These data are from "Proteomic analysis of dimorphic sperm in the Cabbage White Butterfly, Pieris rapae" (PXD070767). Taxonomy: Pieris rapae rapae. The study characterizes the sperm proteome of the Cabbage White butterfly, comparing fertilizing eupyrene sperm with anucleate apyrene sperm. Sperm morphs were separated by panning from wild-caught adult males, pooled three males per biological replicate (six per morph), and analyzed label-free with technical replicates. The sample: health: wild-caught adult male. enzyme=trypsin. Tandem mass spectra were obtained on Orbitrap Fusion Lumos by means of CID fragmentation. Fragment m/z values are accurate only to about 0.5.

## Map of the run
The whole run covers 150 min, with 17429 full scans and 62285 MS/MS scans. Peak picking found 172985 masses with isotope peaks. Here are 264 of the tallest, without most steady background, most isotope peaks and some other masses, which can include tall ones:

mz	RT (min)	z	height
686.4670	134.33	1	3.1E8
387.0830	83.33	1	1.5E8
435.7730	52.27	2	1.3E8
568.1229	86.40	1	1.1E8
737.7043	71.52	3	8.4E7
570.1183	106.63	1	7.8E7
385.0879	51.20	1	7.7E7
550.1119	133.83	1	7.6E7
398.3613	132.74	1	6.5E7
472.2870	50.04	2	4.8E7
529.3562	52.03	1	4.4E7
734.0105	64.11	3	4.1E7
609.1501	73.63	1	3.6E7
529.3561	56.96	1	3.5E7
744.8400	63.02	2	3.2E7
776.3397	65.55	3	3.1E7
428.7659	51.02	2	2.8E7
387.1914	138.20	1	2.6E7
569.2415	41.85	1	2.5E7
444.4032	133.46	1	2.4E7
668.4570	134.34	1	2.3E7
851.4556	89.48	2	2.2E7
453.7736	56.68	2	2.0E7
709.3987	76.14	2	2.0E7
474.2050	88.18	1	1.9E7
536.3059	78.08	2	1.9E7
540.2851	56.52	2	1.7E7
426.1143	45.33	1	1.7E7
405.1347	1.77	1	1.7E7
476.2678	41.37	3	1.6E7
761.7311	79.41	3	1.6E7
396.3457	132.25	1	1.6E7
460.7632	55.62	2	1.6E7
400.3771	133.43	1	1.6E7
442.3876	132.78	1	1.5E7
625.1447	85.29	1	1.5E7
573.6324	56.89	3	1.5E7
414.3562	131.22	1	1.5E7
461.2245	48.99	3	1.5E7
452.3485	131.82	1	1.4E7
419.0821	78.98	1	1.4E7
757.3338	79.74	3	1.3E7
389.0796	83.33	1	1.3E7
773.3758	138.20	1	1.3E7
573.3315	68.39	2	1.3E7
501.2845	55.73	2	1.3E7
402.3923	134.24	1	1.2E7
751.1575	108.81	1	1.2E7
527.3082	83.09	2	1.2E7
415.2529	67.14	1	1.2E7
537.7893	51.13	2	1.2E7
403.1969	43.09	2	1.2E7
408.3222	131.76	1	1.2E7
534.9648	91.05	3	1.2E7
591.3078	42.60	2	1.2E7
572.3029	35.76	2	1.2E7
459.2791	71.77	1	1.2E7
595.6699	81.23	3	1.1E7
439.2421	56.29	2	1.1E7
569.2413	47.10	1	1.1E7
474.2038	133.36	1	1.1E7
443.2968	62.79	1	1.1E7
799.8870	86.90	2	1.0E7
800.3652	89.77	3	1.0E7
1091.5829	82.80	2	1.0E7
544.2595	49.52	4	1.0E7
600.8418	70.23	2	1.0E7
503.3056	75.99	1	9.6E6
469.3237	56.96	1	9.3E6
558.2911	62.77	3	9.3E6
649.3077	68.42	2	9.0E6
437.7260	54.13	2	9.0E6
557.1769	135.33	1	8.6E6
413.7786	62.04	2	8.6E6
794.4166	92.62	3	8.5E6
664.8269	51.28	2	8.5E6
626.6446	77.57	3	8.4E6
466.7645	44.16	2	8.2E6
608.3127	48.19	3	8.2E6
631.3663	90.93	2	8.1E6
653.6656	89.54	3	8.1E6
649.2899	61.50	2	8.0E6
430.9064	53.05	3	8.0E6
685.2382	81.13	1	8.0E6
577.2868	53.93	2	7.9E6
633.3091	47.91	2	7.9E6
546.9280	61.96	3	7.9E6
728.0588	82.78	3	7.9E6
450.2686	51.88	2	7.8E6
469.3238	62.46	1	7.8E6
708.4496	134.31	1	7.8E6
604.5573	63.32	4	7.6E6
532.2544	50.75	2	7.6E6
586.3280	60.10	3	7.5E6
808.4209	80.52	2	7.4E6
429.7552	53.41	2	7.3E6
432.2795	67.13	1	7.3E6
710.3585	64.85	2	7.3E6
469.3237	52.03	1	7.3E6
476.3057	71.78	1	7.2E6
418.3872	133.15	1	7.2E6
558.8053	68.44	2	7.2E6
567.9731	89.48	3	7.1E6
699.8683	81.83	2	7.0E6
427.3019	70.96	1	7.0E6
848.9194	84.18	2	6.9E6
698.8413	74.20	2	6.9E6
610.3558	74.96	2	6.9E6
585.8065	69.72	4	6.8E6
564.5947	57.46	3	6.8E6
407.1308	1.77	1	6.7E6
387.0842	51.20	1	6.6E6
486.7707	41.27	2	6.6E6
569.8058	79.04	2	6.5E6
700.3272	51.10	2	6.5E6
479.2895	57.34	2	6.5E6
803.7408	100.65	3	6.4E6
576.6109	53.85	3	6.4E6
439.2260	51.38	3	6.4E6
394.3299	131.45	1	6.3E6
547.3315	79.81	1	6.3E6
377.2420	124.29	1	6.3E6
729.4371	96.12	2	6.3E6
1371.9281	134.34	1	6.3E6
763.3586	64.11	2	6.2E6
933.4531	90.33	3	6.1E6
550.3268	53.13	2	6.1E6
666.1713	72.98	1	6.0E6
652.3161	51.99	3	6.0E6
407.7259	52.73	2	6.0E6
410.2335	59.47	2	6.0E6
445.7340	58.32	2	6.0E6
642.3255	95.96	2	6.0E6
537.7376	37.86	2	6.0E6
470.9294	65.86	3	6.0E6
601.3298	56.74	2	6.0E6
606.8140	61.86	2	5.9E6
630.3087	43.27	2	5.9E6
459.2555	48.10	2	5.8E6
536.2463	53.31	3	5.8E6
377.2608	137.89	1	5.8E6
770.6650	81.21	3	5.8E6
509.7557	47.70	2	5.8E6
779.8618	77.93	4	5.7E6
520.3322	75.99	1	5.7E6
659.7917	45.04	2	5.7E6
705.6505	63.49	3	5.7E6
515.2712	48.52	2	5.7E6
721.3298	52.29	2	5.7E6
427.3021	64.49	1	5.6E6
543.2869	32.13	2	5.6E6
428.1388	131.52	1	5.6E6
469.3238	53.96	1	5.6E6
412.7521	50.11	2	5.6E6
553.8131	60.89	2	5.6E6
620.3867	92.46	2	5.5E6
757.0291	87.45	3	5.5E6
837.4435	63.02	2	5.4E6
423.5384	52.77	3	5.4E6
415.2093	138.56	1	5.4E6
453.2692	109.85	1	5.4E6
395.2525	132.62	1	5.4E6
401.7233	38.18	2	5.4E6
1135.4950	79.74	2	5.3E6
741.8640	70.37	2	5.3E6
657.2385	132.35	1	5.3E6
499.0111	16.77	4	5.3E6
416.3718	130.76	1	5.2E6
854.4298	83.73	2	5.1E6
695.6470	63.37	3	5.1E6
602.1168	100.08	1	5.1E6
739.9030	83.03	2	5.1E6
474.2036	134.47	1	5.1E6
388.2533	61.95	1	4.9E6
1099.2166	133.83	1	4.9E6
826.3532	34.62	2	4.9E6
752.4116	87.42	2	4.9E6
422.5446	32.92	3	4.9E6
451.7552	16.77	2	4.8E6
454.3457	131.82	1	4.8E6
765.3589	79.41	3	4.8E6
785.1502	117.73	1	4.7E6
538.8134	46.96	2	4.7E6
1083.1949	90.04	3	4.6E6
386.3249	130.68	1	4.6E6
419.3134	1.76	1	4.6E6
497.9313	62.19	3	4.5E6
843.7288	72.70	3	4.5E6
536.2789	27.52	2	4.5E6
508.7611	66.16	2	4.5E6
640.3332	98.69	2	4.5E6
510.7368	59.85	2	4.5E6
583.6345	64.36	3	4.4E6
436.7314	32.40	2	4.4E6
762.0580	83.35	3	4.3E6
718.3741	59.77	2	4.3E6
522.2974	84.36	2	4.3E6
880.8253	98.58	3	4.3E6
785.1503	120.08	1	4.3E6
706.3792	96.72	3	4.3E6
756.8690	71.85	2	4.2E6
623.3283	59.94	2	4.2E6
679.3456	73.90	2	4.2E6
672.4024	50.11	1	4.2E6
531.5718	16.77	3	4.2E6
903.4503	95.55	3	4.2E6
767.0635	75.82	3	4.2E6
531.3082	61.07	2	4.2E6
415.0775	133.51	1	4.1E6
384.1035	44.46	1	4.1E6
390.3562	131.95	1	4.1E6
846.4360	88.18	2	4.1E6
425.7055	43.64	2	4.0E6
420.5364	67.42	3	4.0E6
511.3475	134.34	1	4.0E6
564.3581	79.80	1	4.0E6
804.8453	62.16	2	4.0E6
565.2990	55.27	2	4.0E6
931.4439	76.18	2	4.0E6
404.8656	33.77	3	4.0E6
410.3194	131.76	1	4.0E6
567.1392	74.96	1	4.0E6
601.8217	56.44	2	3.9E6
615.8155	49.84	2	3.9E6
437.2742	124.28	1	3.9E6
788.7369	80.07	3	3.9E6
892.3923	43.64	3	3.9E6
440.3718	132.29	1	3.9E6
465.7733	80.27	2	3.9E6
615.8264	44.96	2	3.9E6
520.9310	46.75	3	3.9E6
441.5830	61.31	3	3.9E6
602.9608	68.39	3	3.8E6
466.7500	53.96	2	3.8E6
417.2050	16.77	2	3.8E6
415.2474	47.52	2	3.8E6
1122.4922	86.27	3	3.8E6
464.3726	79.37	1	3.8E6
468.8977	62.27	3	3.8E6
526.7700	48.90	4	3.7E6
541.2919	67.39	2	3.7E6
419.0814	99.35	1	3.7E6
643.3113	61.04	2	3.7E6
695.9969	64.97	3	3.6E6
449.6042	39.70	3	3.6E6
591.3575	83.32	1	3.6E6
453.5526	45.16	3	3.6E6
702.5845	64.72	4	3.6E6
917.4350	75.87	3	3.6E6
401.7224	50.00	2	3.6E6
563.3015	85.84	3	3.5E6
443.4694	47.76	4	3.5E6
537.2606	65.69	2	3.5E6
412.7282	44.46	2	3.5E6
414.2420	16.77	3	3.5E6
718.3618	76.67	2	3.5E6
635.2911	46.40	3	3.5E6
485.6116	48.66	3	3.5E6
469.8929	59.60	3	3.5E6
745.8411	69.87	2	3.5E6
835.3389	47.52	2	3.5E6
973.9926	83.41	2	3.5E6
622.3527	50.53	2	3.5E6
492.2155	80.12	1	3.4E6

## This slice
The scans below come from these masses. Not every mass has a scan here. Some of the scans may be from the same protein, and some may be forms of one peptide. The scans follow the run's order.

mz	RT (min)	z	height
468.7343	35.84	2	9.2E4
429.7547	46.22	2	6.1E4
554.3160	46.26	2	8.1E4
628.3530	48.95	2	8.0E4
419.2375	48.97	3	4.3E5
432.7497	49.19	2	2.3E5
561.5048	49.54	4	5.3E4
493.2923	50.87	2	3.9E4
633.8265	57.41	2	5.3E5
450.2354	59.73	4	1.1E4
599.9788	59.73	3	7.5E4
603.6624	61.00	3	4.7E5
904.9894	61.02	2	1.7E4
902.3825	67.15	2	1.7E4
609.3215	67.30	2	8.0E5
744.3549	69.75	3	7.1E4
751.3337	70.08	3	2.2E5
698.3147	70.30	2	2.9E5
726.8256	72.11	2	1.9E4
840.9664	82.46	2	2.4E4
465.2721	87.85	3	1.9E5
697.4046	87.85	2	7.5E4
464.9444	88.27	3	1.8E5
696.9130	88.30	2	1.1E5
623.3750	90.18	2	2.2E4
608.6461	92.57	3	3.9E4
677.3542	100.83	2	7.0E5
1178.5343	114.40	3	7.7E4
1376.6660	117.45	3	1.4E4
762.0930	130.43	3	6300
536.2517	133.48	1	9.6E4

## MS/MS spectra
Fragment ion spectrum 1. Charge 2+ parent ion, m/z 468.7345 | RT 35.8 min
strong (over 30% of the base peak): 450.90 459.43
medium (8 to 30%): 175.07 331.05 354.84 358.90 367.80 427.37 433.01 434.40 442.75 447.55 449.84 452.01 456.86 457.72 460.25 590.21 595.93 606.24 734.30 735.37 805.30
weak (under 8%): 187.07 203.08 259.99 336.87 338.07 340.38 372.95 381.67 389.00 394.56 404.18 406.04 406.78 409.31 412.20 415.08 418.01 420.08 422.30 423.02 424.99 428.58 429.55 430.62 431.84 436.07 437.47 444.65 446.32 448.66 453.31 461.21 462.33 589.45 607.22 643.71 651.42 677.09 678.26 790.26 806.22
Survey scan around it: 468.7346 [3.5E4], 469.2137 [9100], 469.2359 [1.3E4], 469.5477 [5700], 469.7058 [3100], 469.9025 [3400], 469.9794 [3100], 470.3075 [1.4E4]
Putative peptide: MAQSC[+57.0215]VIK [good, 95%]
From: Uncharacterized protein (PIBRA_LOCUS11085, A0A9P0TTM9, Pieris brassicae)
Identified fragments: y5 = 606.24, y6 = 734.30, y6²⁺ = 367.80, y7 = 805.30, b2 = 203.08, b3 = 331.05, b4 = 418.01, b7 = 790.26, a2 = 175.07, precursor-H2O²⁺ = 459.43, y5 M+1 = 607.22, y6 M+1 = 735.37, y7 M+1 = 806.22

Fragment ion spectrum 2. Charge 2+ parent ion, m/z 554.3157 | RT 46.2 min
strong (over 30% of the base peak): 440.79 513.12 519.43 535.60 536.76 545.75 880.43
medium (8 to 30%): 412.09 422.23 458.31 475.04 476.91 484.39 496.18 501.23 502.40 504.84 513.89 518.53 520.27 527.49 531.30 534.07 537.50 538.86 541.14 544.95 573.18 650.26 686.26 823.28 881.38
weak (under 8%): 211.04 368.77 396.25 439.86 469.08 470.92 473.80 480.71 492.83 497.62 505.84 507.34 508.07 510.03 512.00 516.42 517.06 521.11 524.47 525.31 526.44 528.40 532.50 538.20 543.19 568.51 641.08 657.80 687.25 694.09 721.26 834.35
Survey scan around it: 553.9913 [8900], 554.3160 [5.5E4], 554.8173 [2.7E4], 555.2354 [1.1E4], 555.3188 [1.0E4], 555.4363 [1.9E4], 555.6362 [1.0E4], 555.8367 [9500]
Putative peptide: VQGHLDALVR [firm, 99%]
From: Uncharacterized protein (PIBRA_LOCUS11085, A0A9P0TTM9, Pieris brassicae)
Identified fragments: y4 = 458.31, y5 = 573.18, y6 = 686.26, y7 = 823.28, y7²⁺ = 412.09, y8 = 880.43, y8²⁺ = 440.79, y9²⁺ = 504.84, b4 = 422.23, b6 = 650.26, b7 = 721.26, b8 = 834.35, b2-NH3 = 211.04, y6 M+1 = 687.25, y8 M+1 = 881.38

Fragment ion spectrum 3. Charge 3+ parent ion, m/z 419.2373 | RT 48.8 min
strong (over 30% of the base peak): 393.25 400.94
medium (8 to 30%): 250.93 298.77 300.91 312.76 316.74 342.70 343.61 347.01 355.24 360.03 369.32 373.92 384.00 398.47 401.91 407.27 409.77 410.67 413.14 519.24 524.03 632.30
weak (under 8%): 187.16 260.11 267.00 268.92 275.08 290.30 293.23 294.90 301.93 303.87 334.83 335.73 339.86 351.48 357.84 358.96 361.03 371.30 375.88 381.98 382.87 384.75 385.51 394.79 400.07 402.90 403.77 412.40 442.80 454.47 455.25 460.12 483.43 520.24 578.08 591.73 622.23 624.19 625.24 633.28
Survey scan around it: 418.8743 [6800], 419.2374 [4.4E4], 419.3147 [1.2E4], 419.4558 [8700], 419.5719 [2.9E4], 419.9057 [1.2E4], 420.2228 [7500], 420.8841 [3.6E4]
Putative peptide: TSHQGLLSTIAK [good, 90%]
From: ATP synthase subunit alpha (PIBRA_LOCUS6982, A0A9P0TKW2, Pieris brassicae)
Identified fragments: y5 = 519.24, y6 = 632.30, y6²⁺ = 316.74, b6²⁺ = 312.76, b7²⁺ = 369.32, y8-NH3²⁺ or y8-H2O²⁺ = 393.25, y5 M+1 = 520.24, y6 M+1 = 633.28

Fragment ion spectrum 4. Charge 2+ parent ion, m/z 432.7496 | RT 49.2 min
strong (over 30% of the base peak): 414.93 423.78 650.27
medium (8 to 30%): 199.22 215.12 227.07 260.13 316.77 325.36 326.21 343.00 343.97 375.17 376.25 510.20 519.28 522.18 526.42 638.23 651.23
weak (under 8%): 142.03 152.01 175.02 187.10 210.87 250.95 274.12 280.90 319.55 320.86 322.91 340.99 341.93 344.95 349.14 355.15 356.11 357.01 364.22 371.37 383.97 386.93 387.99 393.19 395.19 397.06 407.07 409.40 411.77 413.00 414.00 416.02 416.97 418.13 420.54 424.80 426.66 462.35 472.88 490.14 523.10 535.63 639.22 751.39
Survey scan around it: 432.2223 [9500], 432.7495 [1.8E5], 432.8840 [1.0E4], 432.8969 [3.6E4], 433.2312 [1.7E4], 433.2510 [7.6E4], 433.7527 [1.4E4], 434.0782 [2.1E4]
Putative peptide: unknown

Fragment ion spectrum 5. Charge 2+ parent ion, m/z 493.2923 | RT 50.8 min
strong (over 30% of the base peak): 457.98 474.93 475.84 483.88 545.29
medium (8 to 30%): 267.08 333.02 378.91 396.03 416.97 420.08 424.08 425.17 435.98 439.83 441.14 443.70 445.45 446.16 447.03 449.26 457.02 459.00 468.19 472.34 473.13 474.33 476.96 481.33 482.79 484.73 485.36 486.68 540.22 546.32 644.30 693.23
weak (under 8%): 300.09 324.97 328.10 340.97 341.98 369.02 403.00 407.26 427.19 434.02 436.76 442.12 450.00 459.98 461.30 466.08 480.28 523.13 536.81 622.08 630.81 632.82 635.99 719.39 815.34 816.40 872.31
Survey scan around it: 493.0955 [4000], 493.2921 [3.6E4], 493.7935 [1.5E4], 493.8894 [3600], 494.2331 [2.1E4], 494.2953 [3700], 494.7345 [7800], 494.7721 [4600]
Putative peptide: LGGNVVITGR [firm, 99%]
From: Ketoreductase domain-containing protein (PMACD_LOCUS1568, A0A821MBT3, Pieris macdunnoughi)
Identified fragments: y3 = 333.02, y4 = 446.16, y5 = 545.29, y6 = 644.30, y8 = 815.34, y9 = 872.31, b5 = 441.14, b6 = 540.22, b4-NH3 = 324.97, b5-NH3 = 424.08, b6-NH3 = 523.13, precursor-H2O²⁺ = 483.88, b5 M+1 = 442.12, y4 M+1 = 447.03, y5 M+1 = 546.32

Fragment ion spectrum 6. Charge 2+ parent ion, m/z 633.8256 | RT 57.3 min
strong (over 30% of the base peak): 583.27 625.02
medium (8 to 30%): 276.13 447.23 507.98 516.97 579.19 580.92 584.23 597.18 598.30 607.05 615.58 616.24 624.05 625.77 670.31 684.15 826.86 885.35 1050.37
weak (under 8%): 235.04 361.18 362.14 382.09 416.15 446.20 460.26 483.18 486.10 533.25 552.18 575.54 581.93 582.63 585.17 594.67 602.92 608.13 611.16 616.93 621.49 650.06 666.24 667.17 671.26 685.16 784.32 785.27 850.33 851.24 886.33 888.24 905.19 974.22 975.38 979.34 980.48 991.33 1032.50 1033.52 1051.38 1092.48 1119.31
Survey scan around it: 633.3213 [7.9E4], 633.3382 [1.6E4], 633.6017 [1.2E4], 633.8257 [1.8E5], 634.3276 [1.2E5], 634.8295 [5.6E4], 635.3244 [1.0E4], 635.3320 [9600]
Putative peptide: AYFTNSPPITR [firm, 99%]
From: Uncharacterized protein (PIBRA_LOCUS11085, A0A9P0TTM9, Pieris brassicae)
Identified fragments: y2 = 276.13, y4 = 486.10, y5 = 583.27, y6 = 670.31, y7 = 784.32, y8 = 885.35, y9 = 1032.50, y9²⁺ = 516.97, y10²⁺ = 598.30, b2 = 235.04, b3 = 382.09, b4 = 483.18, b5 = 597.18, b6 = 684.15, b9 = 991.33, b10 = 1092.48, b5-H2O = 579.19, b6-H2O = 666.24, a8 = 850.33, precursor-H2O²⁺ = 625.02, y5 M+1 = 584.23, y6 M+1 = 671.26, b6 M+1 = 685.16, y7 M+1 = 785.27, y8 M+1 = 886.33, y9 M+1 = 1033.52

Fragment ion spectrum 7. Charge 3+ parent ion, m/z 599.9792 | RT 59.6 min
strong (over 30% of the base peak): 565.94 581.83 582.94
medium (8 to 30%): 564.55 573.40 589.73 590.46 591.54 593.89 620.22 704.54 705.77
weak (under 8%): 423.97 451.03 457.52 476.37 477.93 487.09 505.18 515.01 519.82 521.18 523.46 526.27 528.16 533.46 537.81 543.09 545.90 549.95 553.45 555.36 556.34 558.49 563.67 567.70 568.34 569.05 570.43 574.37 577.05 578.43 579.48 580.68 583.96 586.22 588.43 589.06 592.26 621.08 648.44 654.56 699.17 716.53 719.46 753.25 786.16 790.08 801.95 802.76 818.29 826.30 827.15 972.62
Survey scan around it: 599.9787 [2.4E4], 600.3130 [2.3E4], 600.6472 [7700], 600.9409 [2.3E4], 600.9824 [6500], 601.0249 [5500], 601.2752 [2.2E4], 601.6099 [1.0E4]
Putative peptide: HGPNVDPTNLVQHLEK [firm, 99%]
From: Glutathione peroxidase (PIBRA_LOCUS13630, A0A9P0XIT4, Pieris brassicae)
Identified fragments: y4 = 526.27, y10²⁺ = 589.73, b5 = 505.18, b6 = 620.22, b8 = 818.29, precursor-H2O³⁺ = 593.89, b6 M+1 = 621.08

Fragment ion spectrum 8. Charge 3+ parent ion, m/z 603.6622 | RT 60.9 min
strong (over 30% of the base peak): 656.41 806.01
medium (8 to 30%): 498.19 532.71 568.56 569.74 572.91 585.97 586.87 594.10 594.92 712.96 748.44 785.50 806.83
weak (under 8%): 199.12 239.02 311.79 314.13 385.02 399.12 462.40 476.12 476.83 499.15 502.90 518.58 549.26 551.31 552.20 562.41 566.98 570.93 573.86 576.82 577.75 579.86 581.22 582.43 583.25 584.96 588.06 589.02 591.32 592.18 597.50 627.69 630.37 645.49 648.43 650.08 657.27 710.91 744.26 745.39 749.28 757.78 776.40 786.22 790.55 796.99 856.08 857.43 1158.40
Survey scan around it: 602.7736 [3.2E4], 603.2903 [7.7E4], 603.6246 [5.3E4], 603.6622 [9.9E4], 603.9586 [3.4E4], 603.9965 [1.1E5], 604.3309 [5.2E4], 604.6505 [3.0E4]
Putative peptide: VVDALGNPIDGKGPIDTK [firm, 99%]
From: ATP synthase subunit alpha (PIBRA_LOCUS6982, A0A9P0TKW2, Pieris brassicae)
Identified fragments: y4 = 476.12, y5 = 572.91, y6 = 630.37, y12²⁺ = 627.69, y13²⁺ = 656.41, y14²⁺ = 712.96, y15²⁺ = 748.44, y16²⁺ = 806.01, b2 = 199.12, b3 = 314.13, b4 = 385.02, b5 = 498.19, b5 M+1 = 499.15, y5 M+1 = 573.86

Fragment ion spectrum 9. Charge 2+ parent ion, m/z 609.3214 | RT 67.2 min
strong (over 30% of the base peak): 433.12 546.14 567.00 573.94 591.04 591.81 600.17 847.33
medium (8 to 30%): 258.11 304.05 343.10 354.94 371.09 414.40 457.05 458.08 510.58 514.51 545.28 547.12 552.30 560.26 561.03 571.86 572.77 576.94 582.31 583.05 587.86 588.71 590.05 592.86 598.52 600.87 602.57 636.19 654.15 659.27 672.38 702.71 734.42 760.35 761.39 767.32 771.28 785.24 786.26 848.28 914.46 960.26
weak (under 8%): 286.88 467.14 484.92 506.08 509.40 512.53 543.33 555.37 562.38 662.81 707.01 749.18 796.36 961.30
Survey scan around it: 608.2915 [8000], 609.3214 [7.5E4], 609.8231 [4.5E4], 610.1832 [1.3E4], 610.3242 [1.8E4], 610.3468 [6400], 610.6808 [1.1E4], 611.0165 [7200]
Putative peptide: GAEISTILEER [firm, 99%]
From: ATP synthase subunit alpha (PIBRA_LOCUS6982, A0A9P0TKW2, Pieris brassicae)
Identified fragments: y2 = 304.05, y3 = 433.12, y4 = 546.14, y5 = 659.27, y6 = 760.35, y7 = 847.33, y9²⁺ = 545.28, b3 = 258.11, b4 = 371.09, b5 = 458.08, b7 = 672.38, b9 = 914.46, b7-H2O = 654.15, b8-H2O = 767.32, a4 = 343.10, precursor-H2O²⁺ = 600.17, y4 M+1 = 547.12, y7 M+1 = 848.28

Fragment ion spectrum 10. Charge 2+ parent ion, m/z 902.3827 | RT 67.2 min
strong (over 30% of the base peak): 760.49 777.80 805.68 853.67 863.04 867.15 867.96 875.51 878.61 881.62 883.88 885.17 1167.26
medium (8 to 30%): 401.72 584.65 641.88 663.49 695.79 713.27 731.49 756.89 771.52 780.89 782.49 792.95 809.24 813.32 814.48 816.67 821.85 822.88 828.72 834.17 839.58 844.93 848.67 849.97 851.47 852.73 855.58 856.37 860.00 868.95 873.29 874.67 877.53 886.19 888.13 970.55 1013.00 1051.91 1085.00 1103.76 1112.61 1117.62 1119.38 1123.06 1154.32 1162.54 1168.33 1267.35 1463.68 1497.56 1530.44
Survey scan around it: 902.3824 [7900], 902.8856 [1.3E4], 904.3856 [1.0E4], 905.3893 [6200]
Putative peptide: IC[+57.0215]YSLDDC[+57.0215]EEVIC[+57.0215]K [good, 90%]
From: CH-like domain-containing protein (PIBRA_LOCUS6834, A0A9P0TGP2, Pieris brassicae)
Identified fragments: y9 = 1167.26, y12 = 1530.44, b7 = 867.15, b12 = 1497.56, b10-H2O = 1267.35, y9 M+1 = 1168.33

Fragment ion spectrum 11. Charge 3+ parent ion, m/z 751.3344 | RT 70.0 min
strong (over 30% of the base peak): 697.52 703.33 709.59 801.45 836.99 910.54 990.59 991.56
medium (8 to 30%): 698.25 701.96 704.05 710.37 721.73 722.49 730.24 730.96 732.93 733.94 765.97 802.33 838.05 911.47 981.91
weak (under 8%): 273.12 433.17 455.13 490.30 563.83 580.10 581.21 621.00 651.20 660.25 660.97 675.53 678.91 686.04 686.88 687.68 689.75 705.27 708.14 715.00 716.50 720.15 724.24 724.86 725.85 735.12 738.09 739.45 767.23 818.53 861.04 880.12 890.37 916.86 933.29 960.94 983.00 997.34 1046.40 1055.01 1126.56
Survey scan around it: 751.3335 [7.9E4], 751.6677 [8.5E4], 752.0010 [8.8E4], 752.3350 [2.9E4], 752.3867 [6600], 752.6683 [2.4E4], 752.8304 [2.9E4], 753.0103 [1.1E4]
Putative peptide: SGQC[+57.0215]FAAC[+57.0215]MLEQSDVINHGK [good, 90%]
From: Uncharacterized protein (PIBRA_LOCUS11085, A0A9P0TTM9, Pieris brassicae)
Identified fragments: y4 = 455.13, y12²⁺ = 686.04, y13²⁺ = 765.97, y14²⁺ = 801.45, y15²⁺ = 836.99, y16²⁺ = 910.54, y17²⁺ = 990.59, y18³⁺ = 703.33, b3 = 273.12, b4 = 433.17, b5 = 580.10, b6 = 651.20, b7 or y19³⁺ = 722.49, y17-NH3²⁺ or y17-H2O²⁺ = 981.91

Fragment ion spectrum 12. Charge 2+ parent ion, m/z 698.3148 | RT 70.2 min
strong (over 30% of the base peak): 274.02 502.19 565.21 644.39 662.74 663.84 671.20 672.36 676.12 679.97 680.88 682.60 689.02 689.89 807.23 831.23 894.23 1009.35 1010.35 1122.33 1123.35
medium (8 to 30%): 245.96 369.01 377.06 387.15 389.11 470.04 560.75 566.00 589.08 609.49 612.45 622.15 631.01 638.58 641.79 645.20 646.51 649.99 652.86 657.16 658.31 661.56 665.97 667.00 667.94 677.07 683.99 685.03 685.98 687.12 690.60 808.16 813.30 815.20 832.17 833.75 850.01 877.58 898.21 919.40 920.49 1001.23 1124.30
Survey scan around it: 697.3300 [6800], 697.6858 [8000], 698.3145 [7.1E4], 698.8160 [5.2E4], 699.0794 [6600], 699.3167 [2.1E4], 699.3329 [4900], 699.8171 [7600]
Putative peptide: LC[+57.0215]LDSIEGMSDR [firm, 99%]
From: Uncharacterized protein (PIBRA_LOCUS11085, A0A9P0TTM9, Pieris brassicae)
Identified fragments: y3 = 377.06, y5 = 565.21, y7 = 807.23, y8 = 894.23, y9 = 1009.35, y10 = 1122.33, y11²⁺ = 641.79, b2 = 274.02, b3 = 387.15, b4 = 502.19, b5 = 589.08, b7 = 831.23, b3-H2O = 369.01, b7-H2O = 813.30, b9-H2O = 1001.23, a2 = 245.96, precursor-H2O²⁺ = 689.02, y7 M+1 = 808.16, b7 M+1 = 832.17, y9 M+1 = 1010.35, y10 M+1 = 1123.35

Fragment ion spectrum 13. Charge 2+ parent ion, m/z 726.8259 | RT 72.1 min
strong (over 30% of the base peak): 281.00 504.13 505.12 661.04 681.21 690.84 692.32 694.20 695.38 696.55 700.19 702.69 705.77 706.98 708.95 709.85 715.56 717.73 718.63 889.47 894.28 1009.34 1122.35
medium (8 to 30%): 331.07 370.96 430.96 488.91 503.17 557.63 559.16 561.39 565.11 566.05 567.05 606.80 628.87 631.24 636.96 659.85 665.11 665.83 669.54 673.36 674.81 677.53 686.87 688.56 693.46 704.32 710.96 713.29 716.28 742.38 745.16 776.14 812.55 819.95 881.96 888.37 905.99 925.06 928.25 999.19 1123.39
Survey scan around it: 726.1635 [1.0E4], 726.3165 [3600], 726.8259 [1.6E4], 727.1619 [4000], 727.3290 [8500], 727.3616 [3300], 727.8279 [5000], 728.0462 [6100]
Putative peptide: [+57.0215]-LC[+57.0215]LDSIEGMSDR [speculative, 35%]
From: Uncharacterized protein (PIBRA_LOCUS11085, A0A9P0TTM9, Pieris brassicae), if the peptide is right
Identified fragments: y5 = 565.11, y6 = 694.20, y8 = 894.28, y9 = 1009.34, y10 = 1122.35, b2 = 331.07, b4 = 559.16, b7 = 888.37, precursor-H2O²⁺ = 717.73, y10 M+1 = 1123.39

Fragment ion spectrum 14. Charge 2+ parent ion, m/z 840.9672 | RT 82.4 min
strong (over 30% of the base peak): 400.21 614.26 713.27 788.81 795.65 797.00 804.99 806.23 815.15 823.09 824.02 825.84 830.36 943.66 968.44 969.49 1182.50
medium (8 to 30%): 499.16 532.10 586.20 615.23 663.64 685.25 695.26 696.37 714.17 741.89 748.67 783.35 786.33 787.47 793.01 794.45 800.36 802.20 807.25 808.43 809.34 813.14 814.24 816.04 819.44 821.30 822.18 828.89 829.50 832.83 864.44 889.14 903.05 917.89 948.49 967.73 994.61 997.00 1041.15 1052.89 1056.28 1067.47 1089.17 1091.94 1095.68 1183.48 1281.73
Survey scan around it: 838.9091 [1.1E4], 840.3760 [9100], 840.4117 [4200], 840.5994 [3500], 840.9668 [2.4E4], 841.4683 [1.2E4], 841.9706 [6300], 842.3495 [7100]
Putative peptide: [+57.0215]-TGAIVDVPVGEQILGR [speculative, 30%]
From: ATP synthase subunit alpha (PIBRA_LOCUS6982, A0A9P0TKW2, Pieris brassicae), if the peptide is right
Identified fragments: y9 = 968.44, y10 = 1067.47, y11 = 1182.50, y12 = 1281.73, b4 = 400.21, b5 = 499.16, b6 = 614.26, b7 = 713.27, b7-H2O = 695.26, b10-H2O = 948.49, a7 = 685.25, y5 or a6 = 586.20, b6 M+1 = 615.23, b7 M+1 = 714.17, y11 M+1 = 1183.48

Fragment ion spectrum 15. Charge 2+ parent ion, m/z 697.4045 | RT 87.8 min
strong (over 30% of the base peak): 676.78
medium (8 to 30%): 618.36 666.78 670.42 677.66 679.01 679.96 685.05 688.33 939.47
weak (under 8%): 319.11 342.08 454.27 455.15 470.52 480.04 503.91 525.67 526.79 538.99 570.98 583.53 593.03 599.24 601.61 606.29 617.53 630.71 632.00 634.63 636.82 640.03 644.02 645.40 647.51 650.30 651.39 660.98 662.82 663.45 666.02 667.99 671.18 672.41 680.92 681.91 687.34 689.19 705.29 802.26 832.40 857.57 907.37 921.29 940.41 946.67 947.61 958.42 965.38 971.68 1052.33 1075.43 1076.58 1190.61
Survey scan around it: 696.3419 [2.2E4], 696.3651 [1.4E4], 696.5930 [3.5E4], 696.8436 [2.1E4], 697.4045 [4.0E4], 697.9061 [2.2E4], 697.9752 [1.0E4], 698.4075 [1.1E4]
Putative peptide: DLLIHLASLVN[+0.9840]GK [good, 95%]
From: Uncharacterized protein (PIBRA_LOCUS11085, A0A9P0TTM9, Pieris brassicae)
Identified fragments: y3 = 319.11, y6 = 618.36, y8 = 802.26, y9 = 939.47, b3 = 342.08, b4 = 455.15, b6 = 705.29, b10 = 1075.43, b11 = 1190.61, b6-H2O = 687.34, b9-H2O = 958.42, precursor-H2O²⁺ = 688.33, y9 M+1 = 940.41, b10 M+1 = 1076.58

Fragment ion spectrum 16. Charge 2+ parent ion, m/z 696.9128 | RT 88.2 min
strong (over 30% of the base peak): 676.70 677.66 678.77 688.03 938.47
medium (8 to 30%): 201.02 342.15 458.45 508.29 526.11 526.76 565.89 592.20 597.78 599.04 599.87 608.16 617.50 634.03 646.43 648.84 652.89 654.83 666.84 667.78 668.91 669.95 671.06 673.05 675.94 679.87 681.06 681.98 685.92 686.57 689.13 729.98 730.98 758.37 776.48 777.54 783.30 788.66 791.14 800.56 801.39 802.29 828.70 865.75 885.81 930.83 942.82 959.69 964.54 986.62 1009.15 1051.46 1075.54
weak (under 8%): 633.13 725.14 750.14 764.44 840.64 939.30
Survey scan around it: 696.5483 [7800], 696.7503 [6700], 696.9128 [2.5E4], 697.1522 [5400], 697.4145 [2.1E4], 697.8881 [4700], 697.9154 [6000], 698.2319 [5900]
Putative peptide: DLLIHLASLVNGK [firm, 99%]
From: Uncharacterized protein (PIBRA_LOCUS11085, A0A9P0TTM9, Pieris brassicae)
Identified fragments: y8 = 801.39, y9 = 938.47, y10 = 1051.46, b3 = 342.15, b5 = 592.20, b7 = 776.48, b10 = 1075.54, b7-H2O = 758.37, a2 = 201.02, precursor-H2O²⁺ = 688.03, y9 M+1 = 939.30

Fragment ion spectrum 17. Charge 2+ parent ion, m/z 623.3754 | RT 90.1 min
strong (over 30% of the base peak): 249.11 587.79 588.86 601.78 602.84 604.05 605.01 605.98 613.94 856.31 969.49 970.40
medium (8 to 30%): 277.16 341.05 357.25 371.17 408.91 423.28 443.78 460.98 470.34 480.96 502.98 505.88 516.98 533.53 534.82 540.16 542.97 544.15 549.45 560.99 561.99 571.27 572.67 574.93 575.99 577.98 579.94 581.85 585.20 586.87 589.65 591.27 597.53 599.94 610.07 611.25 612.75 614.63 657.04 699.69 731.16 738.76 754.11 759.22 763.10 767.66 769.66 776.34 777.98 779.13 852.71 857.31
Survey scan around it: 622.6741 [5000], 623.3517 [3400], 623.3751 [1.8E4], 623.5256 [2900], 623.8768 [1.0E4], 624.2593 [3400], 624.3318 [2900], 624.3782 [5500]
Putative peptide: YIIGDLTLPLK [firm, 99%]
From: CH-like domain-containing protein (PIBRA_LOCUS6834, A0A9P0TGP2, Pieris brassicae)
Identified fragments: y3 = 357.25, y4 = 470.34, y5 = 571.27, y8 = 856.31, y9 = 969.49, b2 = 277.16, b7 = 776.34, a2 = 249.11, precursor-H2O²⁺ = 613.94, y8 M+1 = 857.31, y9 M+1 = 970.40

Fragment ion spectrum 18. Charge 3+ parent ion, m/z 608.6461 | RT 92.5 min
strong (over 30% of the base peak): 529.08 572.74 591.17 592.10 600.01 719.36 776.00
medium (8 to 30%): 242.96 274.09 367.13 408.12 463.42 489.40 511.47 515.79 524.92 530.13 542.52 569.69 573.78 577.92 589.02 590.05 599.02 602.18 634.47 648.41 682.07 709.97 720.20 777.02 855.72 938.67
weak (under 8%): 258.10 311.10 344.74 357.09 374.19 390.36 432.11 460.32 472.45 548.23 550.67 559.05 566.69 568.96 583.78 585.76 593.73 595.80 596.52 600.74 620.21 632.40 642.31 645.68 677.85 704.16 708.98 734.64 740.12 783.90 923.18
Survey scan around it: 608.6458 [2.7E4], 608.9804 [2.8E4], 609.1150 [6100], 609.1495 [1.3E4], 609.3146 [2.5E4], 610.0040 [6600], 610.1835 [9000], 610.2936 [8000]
Putative peptide: IC[+57.0215]LPWHFDLLPEQR [good, 85%]
From: CH-like domain-containing protein (PIBRA_LOCUS6834, A0A9P0TGP2, Pieris brassicae)
Identified fragments: y3 = 432.11, y4 = 529.08, y5 = 642.31, y9²⁺ = 577.92, y11²⁺ = 719.36, y12²⁺ = 776.00, b2 = 274.09, b10²⁺ = 648.41, y4 M+1 = 530.13

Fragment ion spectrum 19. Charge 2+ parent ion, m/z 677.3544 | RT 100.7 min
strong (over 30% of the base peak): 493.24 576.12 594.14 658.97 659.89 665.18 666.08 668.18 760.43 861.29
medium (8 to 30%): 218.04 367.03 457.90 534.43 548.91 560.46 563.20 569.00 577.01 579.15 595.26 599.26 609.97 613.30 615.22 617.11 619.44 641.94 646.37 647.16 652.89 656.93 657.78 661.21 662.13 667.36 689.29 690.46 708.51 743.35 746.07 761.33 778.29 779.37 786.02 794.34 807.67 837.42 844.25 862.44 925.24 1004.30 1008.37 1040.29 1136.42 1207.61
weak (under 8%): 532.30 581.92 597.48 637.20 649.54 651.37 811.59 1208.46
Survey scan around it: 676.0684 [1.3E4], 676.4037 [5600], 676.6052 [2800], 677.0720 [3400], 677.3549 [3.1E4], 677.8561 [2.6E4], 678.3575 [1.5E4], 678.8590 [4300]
Putative peptide: IVTDFLATFQAQ [firm, 99%]
From: ATP synthase subunit alpha (PIBRA_LOCUS6982, A0A9P0TKW2, Pieris brassicae)
Identified fragments: y2 = 218.04, y4 = 493.24, y5 = 594.14, y6 = 665.18, y7 = 778.29, y8 = 925.24, y9 = 1040.29, b5 = 576.12, b6 = 689.29, b7 = 760.43, b8 = 861.29, b9 = 1008.37, b10 = 1136.42, b11 = 1207.61, y6-H2O = 647.16, precursor-H2O²⁺ = 668.18, b5 M+1 = 577.01, y5 M+1 = 595.26, b7 M+1 = 761.33, y7 M+1 = 779.37, b8 M+1 = 862.44, b11 M+1 = 1208.46

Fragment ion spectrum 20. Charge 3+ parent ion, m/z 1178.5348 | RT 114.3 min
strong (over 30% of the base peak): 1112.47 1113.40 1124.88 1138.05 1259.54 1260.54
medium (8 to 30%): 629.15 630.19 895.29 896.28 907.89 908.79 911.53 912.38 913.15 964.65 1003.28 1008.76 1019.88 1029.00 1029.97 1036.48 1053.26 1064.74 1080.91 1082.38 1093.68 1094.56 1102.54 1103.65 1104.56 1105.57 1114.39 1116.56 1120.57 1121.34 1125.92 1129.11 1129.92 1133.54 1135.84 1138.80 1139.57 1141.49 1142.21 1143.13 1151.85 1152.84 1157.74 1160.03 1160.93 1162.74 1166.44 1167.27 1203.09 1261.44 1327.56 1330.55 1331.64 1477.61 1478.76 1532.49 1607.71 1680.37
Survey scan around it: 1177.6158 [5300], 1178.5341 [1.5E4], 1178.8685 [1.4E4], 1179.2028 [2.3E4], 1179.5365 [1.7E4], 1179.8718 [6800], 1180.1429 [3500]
Putative peptide: C[+57.0215]QLASTYNDC[+57.0215]LNENMIEFAFPLDLAEEAVR [tentative, 60%]
From: Uncharacterized protein (PIBRA_LOCUS11085, A0A9P0TTM9, Pieris brassicae), if the peptide is right
Identified fragments: y10 = 1112.47, y11 = 1259.54, y12 = 1330.55, y13 = 1477.61, y20²⁺ = 1160.93, b9 = 1053.26, b15²⁺ = 907.89, b16²⁺ = 964.65, b17²⁺ = 1029.00, b18²⁺ = 1102.54, b19²⁺ = 1138.05, b29²⁺ = 1680.37, b17-H2O²⁺ = 1019.88, b19-H2O²⁺ = 1129.11, y10 M+1 = 1113.40, y11 M+1 = 1260.54, y12 M+1 = 1331.64

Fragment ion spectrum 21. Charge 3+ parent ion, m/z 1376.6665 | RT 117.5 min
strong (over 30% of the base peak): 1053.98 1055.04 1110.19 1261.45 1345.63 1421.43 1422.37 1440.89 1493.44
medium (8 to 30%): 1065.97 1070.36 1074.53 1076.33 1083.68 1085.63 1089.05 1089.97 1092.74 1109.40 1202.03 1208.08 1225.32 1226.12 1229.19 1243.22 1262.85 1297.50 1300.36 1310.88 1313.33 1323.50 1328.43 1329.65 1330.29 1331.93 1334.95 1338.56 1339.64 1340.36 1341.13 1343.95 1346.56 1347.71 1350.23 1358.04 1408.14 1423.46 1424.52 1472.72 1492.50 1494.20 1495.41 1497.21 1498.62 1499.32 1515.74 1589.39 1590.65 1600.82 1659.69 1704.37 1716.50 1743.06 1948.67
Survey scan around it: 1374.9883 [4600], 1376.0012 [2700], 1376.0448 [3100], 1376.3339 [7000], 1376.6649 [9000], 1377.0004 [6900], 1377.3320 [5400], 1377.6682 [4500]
Putative peptide: LTDAGAINYTIIVSATASDAAPLQYLAPYSGC[+57.0215]AMGEFFR at M+2 [tentative, 55%] / LTDAGAIN[+0.9840]YTIIVSATASDAAPLQYLAPYSGC[+57.0215]AMGEFFR at M+1 [speculative, 10%]
From: ATP synthase subunit alpha (PIBRA_LOCUS6982, A0A9P0TKW2, Pieris brassicae), if the peptide is right
Identified fragments for the first candidate: y9 = 1074.53, y12 = 1421.43, y13 = 1492.50, y18²⁺ = 1053.98, y27²⁺ = 1440.89, y28²⁺ = 1497.21, y32²⁺ = 1743.06, b13 = 1345.63, y23²⁺ or b25²⁺ = 1261.45, b13 M+1 = 1346.56, y12 M+1 = 1422.37

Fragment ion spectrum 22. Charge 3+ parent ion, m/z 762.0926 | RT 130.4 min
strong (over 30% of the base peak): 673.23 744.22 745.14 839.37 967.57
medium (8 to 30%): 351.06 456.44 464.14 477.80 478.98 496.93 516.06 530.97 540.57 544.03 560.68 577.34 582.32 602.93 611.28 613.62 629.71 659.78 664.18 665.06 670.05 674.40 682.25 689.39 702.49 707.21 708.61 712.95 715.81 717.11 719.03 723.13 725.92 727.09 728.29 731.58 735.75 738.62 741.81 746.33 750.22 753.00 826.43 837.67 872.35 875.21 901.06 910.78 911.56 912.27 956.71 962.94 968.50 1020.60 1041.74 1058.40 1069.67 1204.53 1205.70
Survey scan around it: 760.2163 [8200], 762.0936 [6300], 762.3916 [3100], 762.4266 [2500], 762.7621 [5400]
Putative peptide: GIALQQAFIYVLQDFIIFGK [firm, 99%]
From: CH-like domain-containing protein (PIBRA_LOCUS6834, A0A9P0TGP2, Pieris brassicae)
Identified fragments: y3 = 351.06, y4 = 464.14, y5 = 577.34, y7 = 839.37, y14²⁺ = 837.67, b6 = 611.28, b7 = 682.25, b11 = 1204.53, b11²⁺ = 602.93, b19²⁺ = 1069.67, y8 or b17²⁺ = 967.57, b11 M+1 = 1205.70

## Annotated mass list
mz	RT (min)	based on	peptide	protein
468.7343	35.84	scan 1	MAQSC[+57.0215]VIK	Uncharacterized protein (A0A9P0TTM9)
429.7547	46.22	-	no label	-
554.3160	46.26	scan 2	VQGHLDALVR	Uncharacterized protein (A0A9P0TTM9)
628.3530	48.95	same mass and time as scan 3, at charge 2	TSHQGLLSTIAK	ATP synthase subunit alpha (A0A9P0TKW2)
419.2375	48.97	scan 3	TSHQGLLSTIAK	ATP synthase subunit alpha (A0A9P0TKW2)
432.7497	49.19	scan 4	no label	-
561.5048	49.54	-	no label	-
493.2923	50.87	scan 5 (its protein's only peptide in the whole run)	LGGNVVITGR	Ketoreductase domain-containing protein (A0A821MBT3) (rests on one peptide)
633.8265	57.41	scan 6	AYFTNSPPITR	Uncharacterized protein (A0A9P0TTM9)
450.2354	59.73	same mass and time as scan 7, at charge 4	HGPNVDPTNLVQHLEK	Glutathione peroxidase (A0A9P0XIT4)
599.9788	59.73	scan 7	HGPNVDPTNLVQHLEK	Glutathione peroxidase (A0A9P0XIT4)
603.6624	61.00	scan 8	VVDALGNPIDGKGPIDTK	ATP synthase subunit alpha (A0A9P0TKW2)
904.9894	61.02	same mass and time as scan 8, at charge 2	VVDALGNPIDGKGPIDTK	ATP synthase subunit alpha (A0A9P0TKW2)
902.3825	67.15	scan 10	IC[+57.0215]YSLDDC[+57.0215]EEVIC[+57.0215]K	CH-like domain-containing protein (A0A9P0TGP2)
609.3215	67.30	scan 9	GAEISTILEER	ATP synthase subunit alpha (A0A9P0TKW2)
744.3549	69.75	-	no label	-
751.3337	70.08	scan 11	SGQC[+57.0215]FAAC[+57.0215]MLEQSDVINHGK	Uncharacterized protein (A0A9P0TTM9)
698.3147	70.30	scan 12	LC[+57.0215]LDSIEGMSDR	Uncharacterized protein (A0A9P0TTM9)
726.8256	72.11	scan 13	[+57.0215]-LC[+57.0215]LDSIEGMSDR (only a guess)	Uncharacterized protein (A0A9P0TTM9), if the peptide is right
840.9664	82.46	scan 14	[+57.0215]-TGAIVDVPVGEQILGR (only a guess)	ATP synthase subunit alpha (A0A9P0TKW2), if the peptide is right
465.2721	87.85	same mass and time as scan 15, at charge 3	DLLIHLASLVN[+0.9840]GK	Uncharacterized protein (A0A9P0TTM9)
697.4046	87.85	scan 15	DLLIHLASLVN[+0.9840]GK	Uncharacterized protein (A0A9P0TTM9)
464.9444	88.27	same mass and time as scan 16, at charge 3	DLLIHLASLVNGK	Uncharacterized protein (A0A9P0TTM9)
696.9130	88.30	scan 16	DLLIHLASLVNGK	Uncharacterized protein (A0A9P0TTM9)
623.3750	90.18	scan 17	YIIGDLTLPLK	CH-like domain-containing protein (A0A9P0TGP2)
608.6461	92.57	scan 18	IC[+57.0215]LPWHFDLLPEQR	CH-like domain-containing protein (A0A9P0TGP2)
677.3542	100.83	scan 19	IVTDFLATFQAQ	ATP synthase subunit alpha (A0A9P0TKW2)
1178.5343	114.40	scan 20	C[+57.0215]QLASTYNDC[+57.0215]LNENMIEFAFPLDLAEEAVR (uncertain)	Uncharacterized protein (A0A9P0TTM9), if the peptide is right
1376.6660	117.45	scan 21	LTDAGAINYTIIVSATASDAAPLQYLAPYSGC[+57.0215]AMGEFFR at M+2 (uncertain)	ATP synthase subunit alpha (A0A9P0TKW2), if the peptide is right
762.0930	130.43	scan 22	GIALQQAFIYVLQDFIIFGK	CH-like domain-containing protein (A0A9P0TGP2)
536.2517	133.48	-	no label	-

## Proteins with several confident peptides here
- Scans 1, 2, 6, 11, 12, 15 and 16: 6 peptides of Uncharacterized protein (PIBRA_LOCUS11085, A0A9P0TTM9, Pieris brassicae). These scans cover residues 33-50, 60-90, 94-106 and 120-131 of its 171 residues. Scans 13 and 20 may belong here too.
- Scans 3, 8, 9 and 19: 4 peptides of ATP synthase subunit alpha (PIBRA_LOCUS6982, A0A9P0TKW2, Pieris brassicae). These scans cover residues 46-56, 148-165, 515-526 and 541-552 of its 552 residues. Scans 14 and 21 may belong here too.
- Scans 10, 17, 18 and 22: 4 peptides of CH-like domain-containing protein (PIBRA_LOCUS6834, A0A9P0TGP2, Pieris brassicae). These scans cover residues 839-849, 1382-1401, 1549-1562 and 1709-1722 of its 1781 residues.